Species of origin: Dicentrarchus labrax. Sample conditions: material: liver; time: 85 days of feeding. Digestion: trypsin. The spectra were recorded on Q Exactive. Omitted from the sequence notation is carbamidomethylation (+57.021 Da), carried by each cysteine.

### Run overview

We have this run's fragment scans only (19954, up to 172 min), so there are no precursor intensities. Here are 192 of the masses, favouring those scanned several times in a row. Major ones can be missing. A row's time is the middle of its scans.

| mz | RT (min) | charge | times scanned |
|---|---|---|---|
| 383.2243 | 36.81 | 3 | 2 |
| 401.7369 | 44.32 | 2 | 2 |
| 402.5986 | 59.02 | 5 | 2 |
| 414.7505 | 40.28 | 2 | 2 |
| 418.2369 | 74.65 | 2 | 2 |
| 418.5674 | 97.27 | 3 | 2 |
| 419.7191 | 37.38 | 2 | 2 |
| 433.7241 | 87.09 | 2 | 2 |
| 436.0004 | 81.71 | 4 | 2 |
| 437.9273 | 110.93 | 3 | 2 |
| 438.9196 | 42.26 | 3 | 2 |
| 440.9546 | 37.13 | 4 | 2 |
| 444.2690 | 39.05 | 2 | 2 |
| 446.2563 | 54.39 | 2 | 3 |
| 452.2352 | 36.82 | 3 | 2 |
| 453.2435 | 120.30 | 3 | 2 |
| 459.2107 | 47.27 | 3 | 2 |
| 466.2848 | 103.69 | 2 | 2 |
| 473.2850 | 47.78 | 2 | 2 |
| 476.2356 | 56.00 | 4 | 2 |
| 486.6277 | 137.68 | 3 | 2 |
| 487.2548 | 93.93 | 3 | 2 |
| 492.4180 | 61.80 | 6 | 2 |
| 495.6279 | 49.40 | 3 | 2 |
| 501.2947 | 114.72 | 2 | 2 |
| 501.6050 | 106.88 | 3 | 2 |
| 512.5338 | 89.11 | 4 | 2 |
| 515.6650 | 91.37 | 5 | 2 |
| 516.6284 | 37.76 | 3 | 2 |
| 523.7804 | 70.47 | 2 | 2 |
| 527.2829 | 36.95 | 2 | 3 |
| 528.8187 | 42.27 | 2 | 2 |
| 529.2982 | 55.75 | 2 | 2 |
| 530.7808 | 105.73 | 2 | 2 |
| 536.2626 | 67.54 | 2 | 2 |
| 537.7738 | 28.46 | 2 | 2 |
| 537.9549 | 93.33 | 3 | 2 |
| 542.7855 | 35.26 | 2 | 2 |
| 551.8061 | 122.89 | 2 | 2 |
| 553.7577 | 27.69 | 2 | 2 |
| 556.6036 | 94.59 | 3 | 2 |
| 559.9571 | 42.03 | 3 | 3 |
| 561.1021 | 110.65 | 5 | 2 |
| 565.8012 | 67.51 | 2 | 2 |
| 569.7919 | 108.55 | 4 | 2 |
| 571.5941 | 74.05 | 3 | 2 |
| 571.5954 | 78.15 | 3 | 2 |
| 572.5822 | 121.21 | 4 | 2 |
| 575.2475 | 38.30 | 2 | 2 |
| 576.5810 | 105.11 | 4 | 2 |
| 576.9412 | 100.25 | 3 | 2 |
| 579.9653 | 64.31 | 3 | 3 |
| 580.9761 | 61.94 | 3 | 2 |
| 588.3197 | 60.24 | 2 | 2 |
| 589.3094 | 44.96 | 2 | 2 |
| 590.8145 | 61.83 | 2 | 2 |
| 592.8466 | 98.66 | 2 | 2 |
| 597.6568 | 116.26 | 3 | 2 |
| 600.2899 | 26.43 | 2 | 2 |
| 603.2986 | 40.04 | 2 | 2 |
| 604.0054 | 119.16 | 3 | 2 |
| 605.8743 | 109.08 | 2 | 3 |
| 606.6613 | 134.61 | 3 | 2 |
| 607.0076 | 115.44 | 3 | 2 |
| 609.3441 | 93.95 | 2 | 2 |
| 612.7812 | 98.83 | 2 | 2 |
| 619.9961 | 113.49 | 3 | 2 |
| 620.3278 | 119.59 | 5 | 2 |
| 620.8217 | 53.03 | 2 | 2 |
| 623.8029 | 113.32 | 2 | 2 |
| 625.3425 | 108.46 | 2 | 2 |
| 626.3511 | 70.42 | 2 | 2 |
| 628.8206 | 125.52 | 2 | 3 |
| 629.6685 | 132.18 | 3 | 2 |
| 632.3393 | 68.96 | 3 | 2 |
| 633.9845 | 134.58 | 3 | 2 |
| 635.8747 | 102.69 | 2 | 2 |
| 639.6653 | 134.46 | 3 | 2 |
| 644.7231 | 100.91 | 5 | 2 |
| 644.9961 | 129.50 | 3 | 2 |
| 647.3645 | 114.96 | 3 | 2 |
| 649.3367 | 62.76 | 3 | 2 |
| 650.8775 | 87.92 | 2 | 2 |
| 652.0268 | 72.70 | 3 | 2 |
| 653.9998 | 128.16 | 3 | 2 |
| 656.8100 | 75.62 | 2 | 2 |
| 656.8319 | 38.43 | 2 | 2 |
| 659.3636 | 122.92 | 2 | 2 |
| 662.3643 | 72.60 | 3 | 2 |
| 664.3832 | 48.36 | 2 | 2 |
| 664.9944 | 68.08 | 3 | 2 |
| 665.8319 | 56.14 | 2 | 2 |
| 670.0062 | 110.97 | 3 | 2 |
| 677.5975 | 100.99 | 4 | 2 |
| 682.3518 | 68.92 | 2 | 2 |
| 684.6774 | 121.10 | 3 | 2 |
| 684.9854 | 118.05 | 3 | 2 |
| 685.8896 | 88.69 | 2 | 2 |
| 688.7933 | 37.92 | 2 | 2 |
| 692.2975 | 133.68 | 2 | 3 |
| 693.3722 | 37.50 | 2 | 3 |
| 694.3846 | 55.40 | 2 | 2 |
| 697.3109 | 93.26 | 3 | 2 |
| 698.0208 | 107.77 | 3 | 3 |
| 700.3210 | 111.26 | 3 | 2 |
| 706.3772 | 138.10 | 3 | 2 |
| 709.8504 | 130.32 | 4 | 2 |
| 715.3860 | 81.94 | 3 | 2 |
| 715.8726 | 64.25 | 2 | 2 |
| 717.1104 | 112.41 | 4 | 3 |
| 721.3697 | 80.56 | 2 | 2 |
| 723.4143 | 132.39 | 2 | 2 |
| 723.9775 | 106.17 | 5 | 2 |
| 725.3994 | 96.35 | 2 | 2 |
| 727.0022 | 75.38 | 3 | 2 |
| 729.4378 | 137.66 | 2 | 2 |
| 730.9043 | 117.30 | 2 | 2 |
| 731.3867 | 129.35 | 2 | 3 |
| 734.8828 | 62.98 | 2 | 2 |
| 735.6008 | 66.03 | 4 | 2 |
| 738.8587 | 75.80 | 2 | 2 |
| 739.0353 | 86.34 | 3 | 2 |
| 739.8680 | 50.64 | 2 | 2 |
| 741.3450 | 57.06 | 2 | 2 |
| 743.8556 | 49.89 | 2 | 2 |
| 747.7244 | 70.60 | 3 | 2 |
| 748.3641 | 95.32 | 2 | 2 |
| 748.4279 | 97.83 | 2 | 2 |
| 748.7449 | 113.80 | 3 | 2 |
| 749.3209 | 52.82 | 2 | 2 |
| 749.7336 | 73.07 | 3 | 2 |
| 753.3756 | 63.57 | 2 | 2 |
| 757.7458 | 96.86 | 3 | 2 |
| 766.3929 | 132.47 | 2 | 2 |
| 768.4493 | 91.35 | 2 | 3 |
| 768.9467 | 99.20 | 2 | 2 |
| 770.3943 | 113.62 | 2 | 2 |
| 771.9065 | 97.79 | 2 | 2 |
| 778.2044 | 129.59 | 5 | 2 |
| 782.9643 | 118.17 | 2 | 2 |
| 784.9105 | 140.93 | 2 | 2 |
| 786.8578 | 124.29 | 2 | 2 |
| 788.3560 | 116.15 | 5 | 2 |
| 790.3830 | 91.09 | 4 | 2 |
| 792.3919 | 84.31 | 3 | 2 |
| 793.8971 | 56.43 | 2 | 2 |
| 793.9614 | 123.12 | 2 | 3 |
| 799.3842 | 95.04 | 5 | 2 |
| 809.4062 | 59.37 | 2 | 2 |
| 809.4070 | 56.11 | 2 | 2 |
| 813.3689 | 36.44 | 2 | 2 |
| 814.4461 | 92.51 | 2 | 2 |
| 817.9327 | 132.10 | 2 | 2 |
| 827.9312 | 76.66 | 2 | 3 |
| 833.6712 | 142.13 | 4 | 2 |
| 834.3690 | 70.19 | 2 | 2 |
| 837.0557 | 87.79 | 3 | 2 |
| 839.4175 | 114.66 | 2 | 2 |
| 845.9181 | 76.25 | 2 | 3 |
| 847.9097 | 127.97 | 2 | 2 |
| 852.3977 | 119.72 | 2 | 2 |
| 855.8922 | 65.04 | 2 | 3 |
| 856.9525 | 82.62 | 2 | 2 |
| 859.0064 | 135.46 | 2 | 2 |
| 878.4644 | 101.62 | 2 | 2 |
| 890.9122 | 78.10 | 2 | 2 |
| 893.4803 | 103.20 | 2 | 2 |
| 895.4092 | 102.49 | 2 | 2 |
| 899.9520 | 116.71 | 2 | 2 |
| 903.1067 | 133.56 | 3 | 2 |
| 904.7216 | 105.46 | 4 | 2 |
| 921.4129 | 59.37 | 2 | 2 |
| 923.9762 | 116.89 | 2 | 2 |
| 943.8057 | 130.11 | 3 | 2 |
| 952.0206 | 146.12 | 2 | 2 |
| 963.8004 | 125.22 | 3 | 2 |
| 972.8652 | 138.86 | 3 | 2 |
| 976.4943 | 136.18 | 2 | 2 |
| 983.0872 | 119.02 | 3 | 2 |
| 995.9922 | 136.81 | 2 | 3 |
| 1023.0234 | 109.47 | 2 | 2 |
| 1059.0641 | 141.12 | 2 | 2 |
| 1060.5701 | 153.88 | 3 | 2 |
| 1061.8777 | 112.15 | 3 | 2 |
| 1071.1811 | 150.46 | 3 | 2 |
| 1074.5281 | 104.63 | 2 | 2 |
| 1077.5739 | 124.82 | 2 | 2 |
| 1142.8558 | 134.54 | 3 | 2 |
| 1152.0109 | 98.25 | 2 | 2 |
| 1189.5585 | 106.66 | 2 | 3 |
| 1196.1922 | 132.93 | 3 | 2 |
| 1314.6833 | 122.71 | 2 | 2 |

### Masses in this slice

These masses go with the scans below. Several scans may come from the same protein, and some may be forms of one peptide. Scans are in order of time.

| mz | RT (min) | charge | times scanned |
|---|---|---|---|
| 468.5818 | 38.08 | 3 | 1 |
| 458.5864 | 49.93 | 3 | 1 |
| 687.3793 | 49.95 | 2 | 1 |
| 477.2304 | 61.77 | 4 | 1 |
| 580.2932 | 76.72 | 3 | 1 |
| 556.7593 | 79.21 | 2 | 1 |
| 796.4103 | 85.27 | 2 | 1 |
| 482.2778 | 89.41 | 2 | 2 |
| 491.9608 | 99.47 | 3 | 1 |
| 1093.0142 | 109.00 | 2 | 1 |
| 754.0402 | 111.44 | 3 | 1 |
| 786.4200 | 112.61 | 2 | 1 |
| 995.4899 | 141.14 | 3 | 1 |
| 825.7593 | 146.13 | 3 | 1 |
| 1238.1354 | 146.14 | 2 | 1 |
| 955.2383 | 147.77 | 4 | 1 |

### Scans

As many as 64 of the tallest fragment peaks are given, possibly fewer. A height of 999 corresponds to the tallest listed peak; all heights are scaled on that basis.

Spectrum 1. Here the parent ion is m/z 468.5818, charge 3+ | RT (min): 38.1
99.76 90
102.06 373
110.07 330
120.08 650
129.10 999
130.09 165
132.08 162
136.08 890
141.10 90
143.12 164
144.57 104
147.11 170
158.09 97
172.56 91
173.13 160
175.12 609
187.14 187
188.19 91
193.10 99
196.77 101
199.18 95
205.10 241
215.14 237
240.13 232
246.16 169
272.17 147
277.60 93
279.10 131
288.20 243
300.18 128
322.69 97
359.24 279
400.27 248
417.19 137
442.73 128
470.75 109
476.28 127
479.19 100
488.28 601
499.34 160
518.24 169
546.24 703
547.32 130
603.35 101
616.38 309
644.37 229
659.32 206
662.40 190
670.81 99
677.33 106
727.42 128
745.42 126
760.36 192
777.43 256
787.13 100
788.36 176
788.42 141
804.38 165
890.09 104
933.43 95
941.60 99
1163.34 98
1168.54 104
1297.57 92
What each peak is:
y1 +R 175.12
y2 +A 246.16
y3 +L 359.24
y4 +E 488.28
y5 +K 616.38
y6 +E 745.42
b3 +RME 417.19
b4 +E 546.24
b5 +L 659.32
b6 +E 788.36
y1-NH3 158.09
y5-NH3++ 300.18
y6-H2O 727.42
a4 518.24
a6 760.36
immonium E 102.06
Possible identities: {"RMEELEKELAR": 0.99}
Protein: Pro-apoptotic WT1 regulator (pawr, A0A8C4I3T5)

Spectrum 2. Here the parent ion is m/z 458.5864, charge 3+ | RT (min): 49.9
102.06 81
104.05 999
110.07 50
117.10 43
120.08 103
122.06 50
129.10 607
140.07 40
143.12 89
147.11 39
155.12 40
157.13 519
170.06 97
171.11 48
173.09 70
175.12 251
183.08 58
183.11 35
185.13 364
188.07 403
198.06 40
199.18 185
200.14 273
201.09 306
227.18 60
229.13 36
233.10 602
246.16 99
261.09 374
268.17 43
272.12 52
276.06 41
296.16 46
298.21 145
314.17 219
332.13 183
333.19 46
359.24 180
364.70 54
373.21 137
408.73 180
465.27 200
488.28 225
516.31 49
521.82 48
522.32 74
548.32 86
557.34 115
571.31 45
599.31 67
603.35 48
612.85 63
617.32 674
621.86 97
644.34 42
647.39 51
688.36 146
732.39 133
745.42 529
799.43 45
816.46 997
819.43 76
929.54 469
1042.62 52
What each peak is:
y1 +R 175.12
y2 +A 246.16
y3 +L 359.24
y4 +E 488.28
y5 +E 617.32
y6 +K 745.42
y6++ 373.21
y7 +A 816.46
y7++ 408.73
y8 +I 929.54
y8++ 465.27
y9 +I 1042.62
y9++ 521.82
y10++ +A 557.34
y11++ +E 621.86
b2 +ME 261.09
b3 +A 332.13
y2-NH3 229.13
y5-H2O 599.31
y6-NH3++ 364.70
y7-NH3 799.43
y11-H2O++ 612.85
a2 233.10
internal AI-CO 157.13
internal EA-CO 173.09
internal EA-H2O 183.08
internal AI 185.13
internal II-CO 199.18
internal AK 200.14
internal EA 201.09
internal II 227.18
internal EAI-H2O 296.16
internal AII 298.21
internal EAI 314.17
immonium E 102.06
immonium M 104.05
Possible identities: {"MEAIIAKEELAR": 0.99}
Protein: Ezrin a (ezra, A0A8C4NRF9)

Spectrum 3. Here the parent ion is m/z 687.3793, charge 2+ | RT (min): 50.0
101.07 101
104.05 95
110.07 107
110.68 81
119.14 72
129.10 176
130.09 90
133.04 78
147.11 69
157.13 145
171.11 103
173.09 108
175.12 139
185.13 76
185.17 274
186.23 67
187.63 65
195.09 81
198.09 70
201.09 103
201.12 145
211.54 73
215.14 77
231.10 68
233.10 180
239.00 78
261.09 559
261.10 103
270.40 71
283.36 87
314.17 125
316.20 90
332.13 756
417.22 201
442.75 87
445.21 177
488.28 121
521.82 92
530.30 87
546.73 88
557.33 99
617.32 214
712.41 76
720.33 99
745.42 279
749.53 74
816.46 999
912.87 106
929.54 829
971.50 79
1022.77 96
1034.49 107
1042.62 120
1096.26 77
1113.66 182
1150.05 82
The same neutral mass as scan 2, in a different charge state and at about the same time. Recurring here: scan 2's y4, y5, y6, y7, y8, y9, y9++ and y10++.
What each peak is:
y1 +R 175.12
y4 +ELA 488.28
y5 +E 617.32
y6 +K 745.42
y7 +A 816.46
y8 +I 929.54
y9 +I 1042.62
y9++ 521.82
y10 +A 1113.66
y10++ 557.33
b2 +ME 261.09
b3 +A 332.13
b4 +I 445.21
a2 233.10
a4 417.22
internal AI-CO 157.13
internal EA-CO 173.09
internal AI 185.13
internal EA 201.09
internal EAI 314.17
immonium M 104.05
Possible identities: {"MEAIIAKEELAR": 0.99}
Protein: Ezrin a (ezra, A0A8C4NRF9)

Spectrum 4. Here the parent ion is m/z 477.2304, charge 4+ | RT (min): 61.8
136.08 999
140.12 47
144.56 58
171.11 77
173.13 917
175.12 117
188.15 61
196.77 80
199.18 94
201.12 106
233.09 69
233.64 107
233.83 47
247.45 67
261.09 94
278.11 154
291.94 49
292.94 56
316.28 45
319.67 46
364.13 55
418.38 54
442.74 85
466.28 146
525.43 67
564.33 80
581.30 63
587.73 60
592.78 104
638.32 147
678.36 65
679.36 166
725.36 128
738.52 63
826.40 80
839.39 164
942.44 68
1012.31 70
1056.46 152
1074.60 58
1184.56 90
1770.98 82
What each peak is:
y1 +R 175.12
y3 +YK 466.28
y3++ 233.64
y4 +D 581.30
y5 +G 638.32
y5++ 319.67
y6 +S 725.36
y7 +T 826.40
y9 +DD 1056.46
y10 +K 1184.56
y10++ 592.78
b2 +SL 201.12
a2 173.13
internal YN 278.11
immonium Y 136.08
Possible identities: {"SLYNMIKDDTSGDYKR": 0.99}
Protein: Annexin (anxa6, A0A8C4HR28)

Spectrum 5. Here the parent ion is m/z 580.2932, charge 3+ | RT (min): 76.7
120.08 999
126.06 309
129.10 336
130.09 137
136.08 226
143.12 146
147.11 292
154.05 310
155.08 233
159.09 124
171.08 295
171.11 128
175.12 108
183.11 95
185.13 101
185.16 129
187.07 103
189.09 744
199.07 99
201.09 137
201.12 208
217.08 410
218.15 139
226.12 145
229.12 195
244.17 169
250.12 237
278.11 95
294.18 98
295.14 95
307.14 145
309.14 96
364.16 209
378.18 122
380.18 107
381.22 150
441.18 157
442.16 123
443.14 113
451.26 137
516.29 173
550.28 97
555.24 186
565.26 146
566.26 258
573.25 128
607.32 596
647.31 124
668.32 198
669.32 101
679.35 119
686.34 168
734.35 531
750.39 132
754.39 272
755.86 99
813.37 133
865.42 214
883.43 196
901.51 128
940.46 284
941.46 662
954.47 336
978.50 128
What each peak is:
y1 +K 147.11
y2 +P 244.17
y3 +H 381.22
y5 +PE 607.32
y6 +F 754.39
y7 +E 883.43
y8 +A 954.47
b5 573.25
b6 +L 686.34
y1-H2O 129.10
y1-NH3 130.09
y7-H2O 865.42
b2-NH3 199.07
b4-H2O 442.16
b4-NH3 443.14
b5-H2O 555.24
b6-H2O 668.32
internal PEH 364.16
immonium F 120.08
Possible identities: {"QSEDILVAEFPEHPK": 0.99}
Protein: Prolyl endopeptidase (LOC127358302, A0A8P4K7C4)

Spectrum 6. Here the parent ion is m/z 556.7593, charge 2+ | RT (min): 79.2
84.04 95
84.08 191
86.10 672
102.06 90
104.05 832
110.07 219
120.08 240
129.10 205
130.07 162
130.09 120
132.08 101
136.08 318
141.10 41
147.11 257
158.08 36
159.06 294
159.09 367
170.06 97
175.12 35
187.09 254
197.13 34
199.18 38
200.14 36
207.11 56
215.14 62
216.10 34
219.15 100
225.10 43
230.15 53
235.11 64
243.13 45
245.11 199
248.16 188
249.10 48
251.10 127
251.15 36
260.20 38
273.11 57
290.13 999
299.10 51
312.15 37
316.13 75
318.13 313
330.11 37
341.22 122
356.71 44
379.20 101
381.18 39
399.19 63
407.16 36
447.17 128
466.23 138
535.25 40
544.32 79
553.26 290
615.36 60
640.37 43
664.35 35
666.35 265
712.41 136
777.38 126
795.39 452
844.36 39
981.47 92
What each peak is:
y1 +K 147.11
y2 +T 248.16
y3 +M 379.20
y4 +S 466.23
y5 +S 553.26
y6 +I 666.35
y7 +E 795.39
y8 +W 981.47
b2 +MW 318.13
b3 +E 447.17
y1-H2O 129.10
y1-NH3 130.09
y2-H2O 230.15
y5-H2O 535.25
y7-H2O 777.38
a2 290.13
internal EI-CO 215.14
internal EI 243.13
internal WE 316.13
internal SSMT 407.16
immonium E-H2O 84.04
immonium K-NH3 84.08
immonium L/I 86.10
immonium E 102.06
immonium M 104.05
immonium W 159.09
Possible identities: {"MWEISSMTK": 0.99}
Protein: Annexin (anxa6, A0A8C4HR28)

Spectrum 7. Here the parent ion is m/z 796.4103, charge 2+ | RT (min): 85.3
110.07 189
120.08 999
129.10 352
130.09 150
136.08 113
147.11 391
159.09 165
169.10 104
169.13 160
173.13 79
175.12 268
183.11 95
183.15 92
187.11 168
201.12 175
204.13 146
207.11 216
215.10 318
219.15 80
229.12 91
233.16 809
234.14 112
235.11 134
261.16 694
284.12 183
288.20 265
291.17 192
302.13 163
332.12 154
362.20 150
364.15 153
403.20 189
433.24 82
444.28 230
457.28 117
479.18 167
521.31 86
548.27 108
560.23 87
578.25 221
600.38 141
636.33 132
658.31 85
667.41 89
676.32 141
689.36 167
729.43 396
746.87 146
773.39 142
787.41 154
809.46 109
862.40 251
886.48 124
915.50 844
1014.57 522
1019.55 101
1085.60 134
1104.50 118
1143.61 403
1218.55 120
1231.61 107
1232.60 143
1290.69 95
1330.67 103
What each peak is:
y1 +K 147.11
y2 +S 234.14
y4 +PL 444.28
y5 +R 600.38
y6 +E 729.43
y7 +W 915.50
y8 +V 1014.57
y9 +E 1143.61
y10 +F 1290.69
y11++ +S 689.36
y12++ +D 746.87
b2 +VD 215.10
b3 +S 302.13
b5 +FE 578.25
y1-H2O 129.10
y1-NH3 130.09
b3-H2O 284.12
b5-H2O 560.23
a2 187.11
precursor-H2O++ 787.41
internal LS-CO 173.13
internal LS-H2O 183.11
internal LS 201.12
internal SF-CO 207.11
internal EV 229.12
internal SF 235.11
internal SFE 364.15
internal DSFE 479.18
immonium F 120.08
immonium W 159.09
Possible identities: {"VDSFEVWERPLSK": 0.99}
Protein: Alpha-galactosidase (gla, A0A8P4GLD5)

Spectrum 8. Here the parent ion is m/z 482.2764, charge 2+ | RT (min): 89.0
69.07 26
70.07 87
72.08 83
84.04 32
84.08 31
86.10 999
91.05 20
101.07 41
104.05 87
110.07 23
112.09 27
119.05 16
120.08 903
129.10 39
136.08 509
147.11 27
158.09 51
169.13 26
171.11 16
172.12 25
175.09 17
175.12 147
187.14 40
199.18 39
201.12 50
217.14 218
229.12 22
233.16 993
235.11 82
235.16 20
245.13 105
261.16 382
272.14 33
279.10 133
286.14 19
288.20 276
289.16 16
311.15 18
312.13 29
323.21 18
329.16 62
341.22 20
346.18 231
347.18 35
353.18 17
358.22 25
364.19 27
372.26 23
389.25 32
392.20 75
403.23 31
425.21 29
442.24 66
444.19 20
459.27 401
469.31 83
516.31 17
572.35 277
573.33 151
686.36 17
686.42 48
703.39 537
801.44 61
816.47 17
What each peak is:
y1 +R 175.12
y2 +N 289.16
y3 +G 346.18
y4 +L 459.27
y5 +I 572.35
y6 +M 703.39
y7 +I 816.47
b2 +FI 261.16
b3 +M 392.20
y1-NH3 158.09
y2-NH3 272.14
y3-NH3 329.16
y4-NH3 442.24
y6-NH3 686.36
a2 233.16
internal LG 171.11
internal IM-CO 217.14
internal IM 245.13
internal IMI 358.22
immonium L/I 86.10
immonium M 104.05
immonium R-NH3 112.09
immonium F 120.08
Possible identities: {"FIMILGNR": 0.99}
Protein: Annexin (anxa6, A0A8C4HR28)

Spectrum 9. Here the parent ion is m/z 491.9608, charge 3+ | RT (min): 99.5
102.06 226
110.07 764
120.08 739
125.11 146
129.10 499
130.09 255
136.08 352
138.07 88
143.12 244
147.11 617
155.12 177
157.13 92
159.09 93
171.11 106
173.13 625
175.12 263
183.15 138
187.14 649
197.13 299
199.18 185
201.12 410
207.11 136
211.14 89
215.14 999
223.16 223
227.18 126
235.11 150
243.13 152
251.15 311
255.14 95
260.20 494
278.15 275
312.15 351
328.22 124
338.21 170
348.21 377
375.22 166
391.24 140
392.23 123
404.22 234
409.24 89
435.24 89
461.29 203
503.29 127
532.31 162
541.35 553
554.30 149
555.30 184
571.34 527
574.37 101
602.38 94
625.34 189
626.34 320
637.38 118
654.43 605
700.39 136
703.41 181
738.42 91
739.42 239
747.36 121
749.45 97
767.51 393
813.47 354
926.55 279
What each peak is:
y1 +K 147.11
y2 +L 260.20
y3 +D 375.22
y5 +PV 571.34
y6 +E 700.39
y7 +L 813.47
y8 +I 926.55
y9++ +H 532.31
y11++ +PL 637.38
b2 +LS 201.12
y1-H2O 129.10
y1-NH3 130.09
a2 173.13
internal PVD 312.15
internal PLH 348.21
internal SPLH 435.24
internal PLHI 461.29
internal PLHIL 574.37
internal PLHILE 703.41
immonium E 102.06
immonium H 110.07
Possible identities: {"LSPLHILEPVDLK": 0.99}
Protein: Vacuolar protein sorting 13 homolog A (vps13a, A0A8P4KI59)
Probably co-isolated: TLILGVLPR/2 at m/z 491.33, with y1 175.12, b2 215.14, b3 328.22, y5 541.35, y6 654.43, y7 767.51

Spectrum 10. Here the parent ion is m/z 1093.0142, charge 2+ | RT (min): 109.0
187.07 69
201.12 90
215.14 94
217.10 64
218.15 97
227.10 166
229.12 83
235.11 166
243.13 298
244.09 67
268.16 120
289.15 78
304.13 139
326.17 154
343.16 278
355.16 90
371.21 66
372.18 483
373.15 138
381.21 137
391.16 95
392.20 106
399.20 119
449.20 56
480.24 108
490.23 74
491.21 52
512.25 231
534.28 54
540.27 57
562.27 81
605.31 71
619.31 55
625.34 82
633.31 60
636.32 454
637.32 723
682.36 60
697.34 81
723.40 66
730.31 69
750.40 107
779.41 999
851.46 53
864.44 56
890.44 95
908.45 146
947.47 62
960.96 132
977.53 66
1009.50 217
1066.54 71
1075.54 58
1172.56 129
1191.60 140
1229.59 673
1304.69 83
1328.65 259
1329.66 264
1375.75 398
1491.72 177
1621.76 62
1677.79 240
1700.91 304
What each peak is:
y2 +AK 218.15
y3 +Y 381.21
y4 +M 512.25
y5 +L 625.34
y6 +G 682.36
y7 +P 779.41
y8 +E 908.45
y9 +T 1009.50
y10 +Y 1172.56
y11 +G 1229.59
y12 +V 1328.65
y13 +Y 1491.72
y15 +GE 1677.79
b2 +FS 235.11
y2-NH3 201.12
y8-H2O 890.44
b2-H2O 217.10
b3-H2O 304.13
b4-H2O 391.16
b5-H2O 490.23
internal GE 187.07
internal EP 227.10
internal PGL 268.16
internal PGLM 399.20
internal VGEY 449.20
internal YTEP 491.21
internal PGLMY 562.27
internal PGLMYA 633.31
y12 isotope 1329.66
Possible identities: {"FSSSVGEYVGYTEPGLMYAK": 0.99}
Protein: a variant or close relative of Ig-like domain-containing protein (A0A8P4GT64)

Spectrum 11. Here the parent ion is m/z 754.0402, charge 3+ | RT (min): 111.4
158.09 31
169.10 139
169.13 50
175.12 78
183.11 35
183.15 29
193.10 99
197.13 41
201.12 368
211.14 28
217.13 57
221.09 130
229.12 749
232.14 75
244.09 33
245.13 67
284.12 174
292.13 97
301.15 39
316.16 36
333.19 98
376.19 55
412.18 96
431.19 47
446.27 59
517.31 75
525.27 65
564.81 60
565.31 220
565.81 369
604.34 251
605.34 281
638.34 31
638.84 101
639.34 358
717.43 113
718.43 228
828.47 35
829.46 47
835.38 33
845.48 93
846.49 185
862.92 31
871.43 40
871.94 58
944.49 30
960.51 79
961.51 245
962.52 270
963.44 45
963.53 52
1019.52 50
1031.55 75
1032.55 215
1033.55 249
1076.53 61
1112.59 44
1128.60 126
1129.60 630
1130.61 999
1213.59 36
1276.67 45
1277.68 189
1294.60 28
What each peak is:
y1 +R 175.12
y7 835.38
y8 +Q 963.44
y9 +L 1076.53
y10 +H 1213.59
y15++ 871.43
b2 +GY 221.09
b3 +A 292.13
y1-NH3 158.09
y15-NH3++ 862.92
a2 193.10
y15++ isotope 871.94
Possible identities: {"GYALNPVANFHLQNGATMWR": 0.90}
Protein: Malonyl-CoA decarboxylase, mitochondrial (mlycd, A0A8P4G8T6)

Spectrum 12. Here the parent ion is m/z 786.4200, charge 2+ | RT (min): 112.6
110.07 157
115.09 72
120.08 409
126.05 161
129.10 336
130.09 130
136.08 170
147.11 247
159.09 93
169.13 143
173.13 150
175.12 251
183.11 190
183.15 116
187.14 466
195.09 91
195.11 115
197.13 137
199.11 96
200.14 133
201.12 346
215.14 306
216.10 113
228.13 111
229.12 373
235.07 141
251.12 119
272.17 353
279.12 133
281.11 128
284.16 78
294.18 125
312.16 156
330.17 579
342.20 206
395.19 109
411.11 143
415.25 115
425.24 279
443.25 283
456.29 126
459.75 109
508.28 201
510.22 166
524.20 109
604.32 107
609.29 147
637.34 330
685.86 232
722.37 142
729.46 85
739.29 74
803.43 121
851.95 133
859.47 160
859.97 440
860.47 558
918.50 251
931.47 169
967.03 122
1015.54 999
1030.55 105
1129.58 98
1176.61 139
What each peak is:
y1 +K 147.11
y2 +F 294.18
y8 918.50
y8++ 459.75
y9 +P 1015.54
y9++ 508.28
y10 +N 1129.58
b2 +LD 229.12
b3 +L 342.20
b4 +T 443.25
y1-H2O 129.10
y1-NH3 130.09
y7-H2O 803.43
b4-H2O 425.24
a2 201.12
a4 415.25
internal DLT-H2O 312.16
internal DLT 330.17
internal PPAE 395.19
internal PPAED 510.22
internal PPAEDV 609.29
immonium F 120.08
Possible identities: {"LDLTNPPAEDVIFK": 0.99}
Protein: EBNA1 binding protein 2 (ebna1bp2, A0A8P4G2Z9)

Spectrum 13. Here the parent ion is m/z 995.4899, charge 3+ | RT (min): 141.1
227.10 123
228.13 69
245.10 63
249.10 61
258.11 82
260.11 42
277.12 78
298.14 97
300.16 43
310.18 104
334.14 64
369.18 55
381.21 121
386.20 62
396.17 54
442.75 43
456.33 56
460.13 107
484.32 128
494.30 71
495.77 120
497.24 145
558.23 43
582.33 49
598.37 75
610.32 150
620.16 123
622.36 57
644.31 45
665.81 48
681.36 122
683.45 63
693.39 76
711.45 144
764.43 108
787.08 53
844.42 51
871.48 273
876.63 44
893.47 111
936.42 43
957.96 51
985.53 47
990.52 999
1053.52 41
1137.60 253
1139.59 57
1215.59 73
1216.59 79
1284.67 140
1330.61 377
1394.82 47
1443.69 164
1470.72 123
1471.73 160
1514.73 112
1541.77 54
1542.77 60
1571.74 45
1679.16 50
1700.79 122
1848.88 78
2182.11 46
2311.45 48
What each peak is:
y2 +YK 310.18
y3 +A 381.21
y4 +I 494.30
y5 +Q 622.36
y6 +A 693.39
y7 +A 764.43
y8 +E 893.47
y9 +P 990.52
y9++ 495.77
y10 +F 1137.60
y11 +F 1284.67
y13 +GE 1470.72
y14 +A 1541.77
b4 484.32
b5 +N 598.37
b6 +L 711.45
b7 +C 871.48
b9 +GG 985.53
b11 +DD 1215.59
b12 +D 1330.61
b12++ 665.81
b13 +L 1443.69
b14 +A 1514.73
b15 +G 1571.74
b16 +E 1700.79
a4 456.33
a6 683.45
internal PE 227.10
internal LN 228.13
internal AGE 258.11
internal EF 277.12
internal PEA 298.14
internal DLA 300.16
internal GEF 334.14
internal PEAA 369.18
internal PEAAQ 497.24
internal PEAAQI 610.32
b11 isotope 1216.59
y13 isotope 1471.73
y14 isotope 1542.77
Possible identities: {"RTLLNLCGGDDDLAGEFFPEAAQIAYK": 0.99}
Protein: Annexin (anxa6, A0A8C4HR28)

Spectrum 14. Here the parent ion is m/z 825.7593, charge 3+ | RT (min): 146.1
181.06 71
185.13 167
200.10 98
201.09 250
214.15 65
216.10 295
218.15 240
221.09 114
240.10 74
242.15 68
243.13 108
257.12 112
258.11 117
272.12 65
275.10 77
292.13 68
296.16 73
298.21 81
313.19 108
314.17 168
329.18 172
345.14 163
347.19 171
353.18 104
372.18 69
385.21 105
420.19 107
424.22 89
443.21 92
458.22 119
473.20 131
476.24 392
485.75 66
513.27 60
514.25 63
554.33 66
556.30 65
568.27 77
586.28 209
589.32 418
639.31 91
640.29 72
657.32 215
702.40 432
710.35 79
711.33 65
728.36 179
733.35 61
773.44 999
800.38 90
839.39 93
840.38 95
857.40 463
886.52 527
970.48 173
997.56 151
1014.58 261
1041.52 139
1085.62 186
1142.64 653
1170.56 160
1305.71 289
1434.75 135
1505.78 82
What each peak is:
y2 +AK 218.15
y3 +E 347.19
y4 +E 476.24
y5 +L 589.32
y6 +L 702.40
y7 +A 773.44
y8 +I 886.52
y9 +Q 1014.58
y10 +A 1085.62
y11 +G 1142.64
y12 +Y 1305.71
y13 +E 1434.75
y14 +A 1505.78
b2 +SQ 216.10
b3 +E 345.14
b4 +Q 473.20
b5 +L 586.28
b6 +A 657.32
b7 +A 728.36
b8 +E 857.40
b9 +L 970.48
b10 +A 1041.52
b11 +E 1170.56
y3-H2O 329.18
y4-H2O 458.22
y9-NH3 997.56
b5-H2O 568.27
b6-H2O 639.31
b6-NH3 640.29
b7-H2O 710.35
b7-NH3 711.33
b8-H2O 839.39
b8-NH3 840.38
internal LA 185.13
internal AQ 200.10
internal AE 201.09
internal QL-CO 214.15
internal YG 221.09
internal QE-H2O 240.10
internal QL 242.15
internal EL 243.13
internal GAQ 257.12
internal QE 258.11
internal AAE 272.12
internal YGA 292.13
internal AEL-H2O 296.16
internal IAL 298.21
internal QLA 313.19
internal AEL 314.17
internal LEE 372.18
internal LAAE 385.21
internal YGAQ 420.19
internal ELAE 443.21
Possible identities: {"SQEQLAAELAEYGAQIALLEEAK": 0.99}
Protein: Ezrin a (ezra, A0A8C4NRF9)

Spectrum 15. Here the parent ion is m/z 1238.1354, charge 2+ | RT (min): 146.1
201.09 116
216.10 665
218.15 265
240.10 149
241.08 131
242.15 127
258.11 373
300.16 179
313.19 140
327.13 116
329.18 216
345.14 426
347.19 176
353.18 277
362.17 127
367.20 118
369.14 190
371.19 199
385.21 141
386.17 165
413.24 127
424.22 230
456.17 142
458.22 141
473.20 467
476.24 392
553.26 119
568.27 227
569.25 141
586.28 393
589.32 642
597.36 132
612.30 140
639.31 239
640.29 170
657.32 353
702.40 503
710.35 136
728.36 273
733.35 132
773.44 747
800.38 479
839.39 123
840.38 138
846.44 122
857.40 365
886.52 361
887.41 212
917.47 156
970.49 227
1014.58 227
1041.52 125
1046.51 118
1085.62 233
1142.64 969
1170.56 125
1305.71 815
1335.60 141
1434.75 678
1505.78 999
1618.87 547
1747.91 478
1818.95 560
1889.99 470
Same neutral mass as scan 14, at another charge and at about the same time. Shared peaks include that scan's y7, y8, y9, y10, y11, y12, y13 and y14.
What each peak is:
y2 +AK 218.15
y3 +E 347.19
y4 +E 476.24
y5 +L 589.32
y6 +L 702.40
y7 +A 773.44
y8 +I 886.52
y9 +Q 1014.58
y10 +A 1085.62
y11 +G 1142.64
y12 +Y 1305.71
y13 +E 1434.75
y14 +A 1505.78
y15 +L 1618.87
y16 +E 1747.91
y17 +A 1818.95
y18 +A 1889.99
b2 +SQ 216.10
b3 +E 345.14
b4 +Q 473.20
b5 +L 586.28
b6 +A 657.32
b7 +A 728.36
b8 +E 857.40
b9 +L 970.49
b10 +A 1041.52
b11 +E 1170.56
y3-H2O 329.18
y4-H2O 458.22
b3-H2O 327.13
b4-NH3 456.17
b5-H2O 568.27
b5-NH3 569.25
b6-H2O 639.31
b6-NH3 640.29
b7-H2O 710.35
b8-H2O 839.39
b8-NH3 840.38
internal AE 201.09
internal QE-H2O 240.10
internal QL 242.15
internal QE 258.11
internal QLA 313.19
internal EQL-H2O 353.18
internal EQL 371.19
internal LAAE 385.21
internal QEQ 386.17
Possible identities: {"SQEQLAAELAEYGAQIALLEEAK": 0.99}
Protein: Ezrin a (ezra, A0A8C4NRF9)

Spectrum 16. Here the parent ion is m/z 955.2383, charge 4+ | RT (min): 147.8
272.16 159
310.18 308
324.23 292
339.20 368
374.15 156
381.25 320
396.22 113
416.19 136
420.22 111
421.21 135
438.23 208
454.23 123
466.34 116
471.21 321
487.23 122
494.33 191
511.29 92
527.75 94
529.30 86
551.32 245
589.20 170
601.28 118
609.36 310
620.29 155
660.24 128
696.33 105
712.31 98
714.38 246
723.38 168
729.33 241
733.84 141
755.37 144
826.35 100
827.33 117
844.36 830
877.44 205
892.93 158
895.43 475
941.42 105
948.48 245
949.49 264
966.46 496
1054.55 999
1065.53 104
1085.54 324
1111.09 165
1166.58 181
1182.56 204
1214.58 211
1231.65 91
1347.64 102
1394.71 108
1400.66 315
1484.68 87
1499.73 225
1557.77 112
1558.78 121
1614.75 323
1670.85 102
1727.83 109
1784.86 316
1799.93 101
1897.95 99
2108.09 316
What each peak is:
y2 +YK 310.18
y3 +Q 438.23
y4 +L 551.32
y5 +Y 714.38
y6 +Y 877.44
y7 +A 948.48
y8 +H 1085.54
y9 +E 1214.58
y10 +W 1400.66
y11 +V 1499.73
y12 +D 1614.75
y13 +I 1727.83
y14 +G 1784.86
y14++ 892.93
y15 +L 1897.95
y15++ 949.49
y17 +PL 2108.09
y17++ 1054.55
y18++ +I 1111.09
b4 416.19
b5 +A 487.23
b6 +N 601.28
b7 +Q 729.33
b8 +D 844.36
b9 +P 941.42
b11 +LQ 1182.56
b15 1484.68
y3-H2O 420.22
y3-NH3 421.21
b7-NH3 712.31
b8-H2O 826.35
b8-NH3 827.33
internal TGL 272.16
internal LIP 324.23
internal PLQ 339.20
internal AACA 374.15
internal GLIP 381.25
internal PLQG 396.22
internal QDPL 454.23
internal PLLGI 494.33
internal PLLGID 609.36
Possible identities: {"IAACANQDPLQGSTGLIPLLGIDVWEHAYYLQYK": 0.99}
Protein: Superoxide dismutase (sod2, A0A8C4HIM3)

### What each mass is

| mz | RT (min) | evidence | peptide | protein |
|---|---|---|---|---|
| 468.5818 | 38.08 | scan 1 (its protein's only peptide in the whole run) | RMEELEKELAR | pawr (rests on one peptide) |
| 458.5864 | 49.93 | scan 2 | MEAIIAKEELAR | ezra |
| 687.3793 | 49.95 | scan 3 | MEAIIAKEELAR | ezra |
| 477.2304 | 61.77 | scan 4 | SLYNMIKDDTSGDYKR | anxa6 |
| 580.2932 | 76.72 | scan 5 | QSEDILVAEFPEHPK | Prolyl endopeptidase (A0A8P4K7C4) |
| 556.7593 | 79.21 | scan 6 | MWEISSMTK | anxa6 |
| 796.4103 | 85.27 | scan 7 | VDSFEVWERPLSK | gla |
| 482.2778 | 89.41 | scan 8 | FIMILGNR | anxa6 |
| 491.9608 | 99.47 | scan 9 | LSPLHILEPVDLK | vps13a |
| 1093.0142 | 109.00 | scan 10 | FSSSVGEYVGYTEPGLMYAK | a variant or close relative of Ig-like domain-containing protein (A0A8P4GT64) |
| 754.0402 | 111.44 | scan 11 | GYALNPVANFHLQNGATMWR | mlycd |
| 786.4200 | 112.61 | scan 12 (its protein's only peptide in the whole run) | LDLTNPPAEDVIFK | ebna1bp2 (rests on one peptide) |
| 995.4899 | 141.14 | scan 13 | RTLLNLCGGDDDLAGEFFPEAAQIAYK | anxa6 |
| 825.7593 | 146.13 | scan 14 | SQEQLAAELAEYGAQIALLEEAK | ezra |
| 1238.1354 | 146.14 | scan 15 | SQEQLAAELAEYGAQIALLEEAK | ezra |
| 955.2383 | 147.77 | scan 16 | IAACANQDPLQGSTGLIPLLGIDVWEHAYYLQYK | sod2 |

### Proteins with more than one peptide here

- Scans 2, 3, 14 and 15: 2 peptides of Ezrin a (ezra, A0A8C4NRF9). These scans cover residues 419-430 and 438-460 of its 614 residues.
- Scans 4, 6, 8 and 13: 4 peptides of Annexin (anxa6, A0A8C4HR28). These scans cover residues 199-206 and 300-350 of its 691 residues.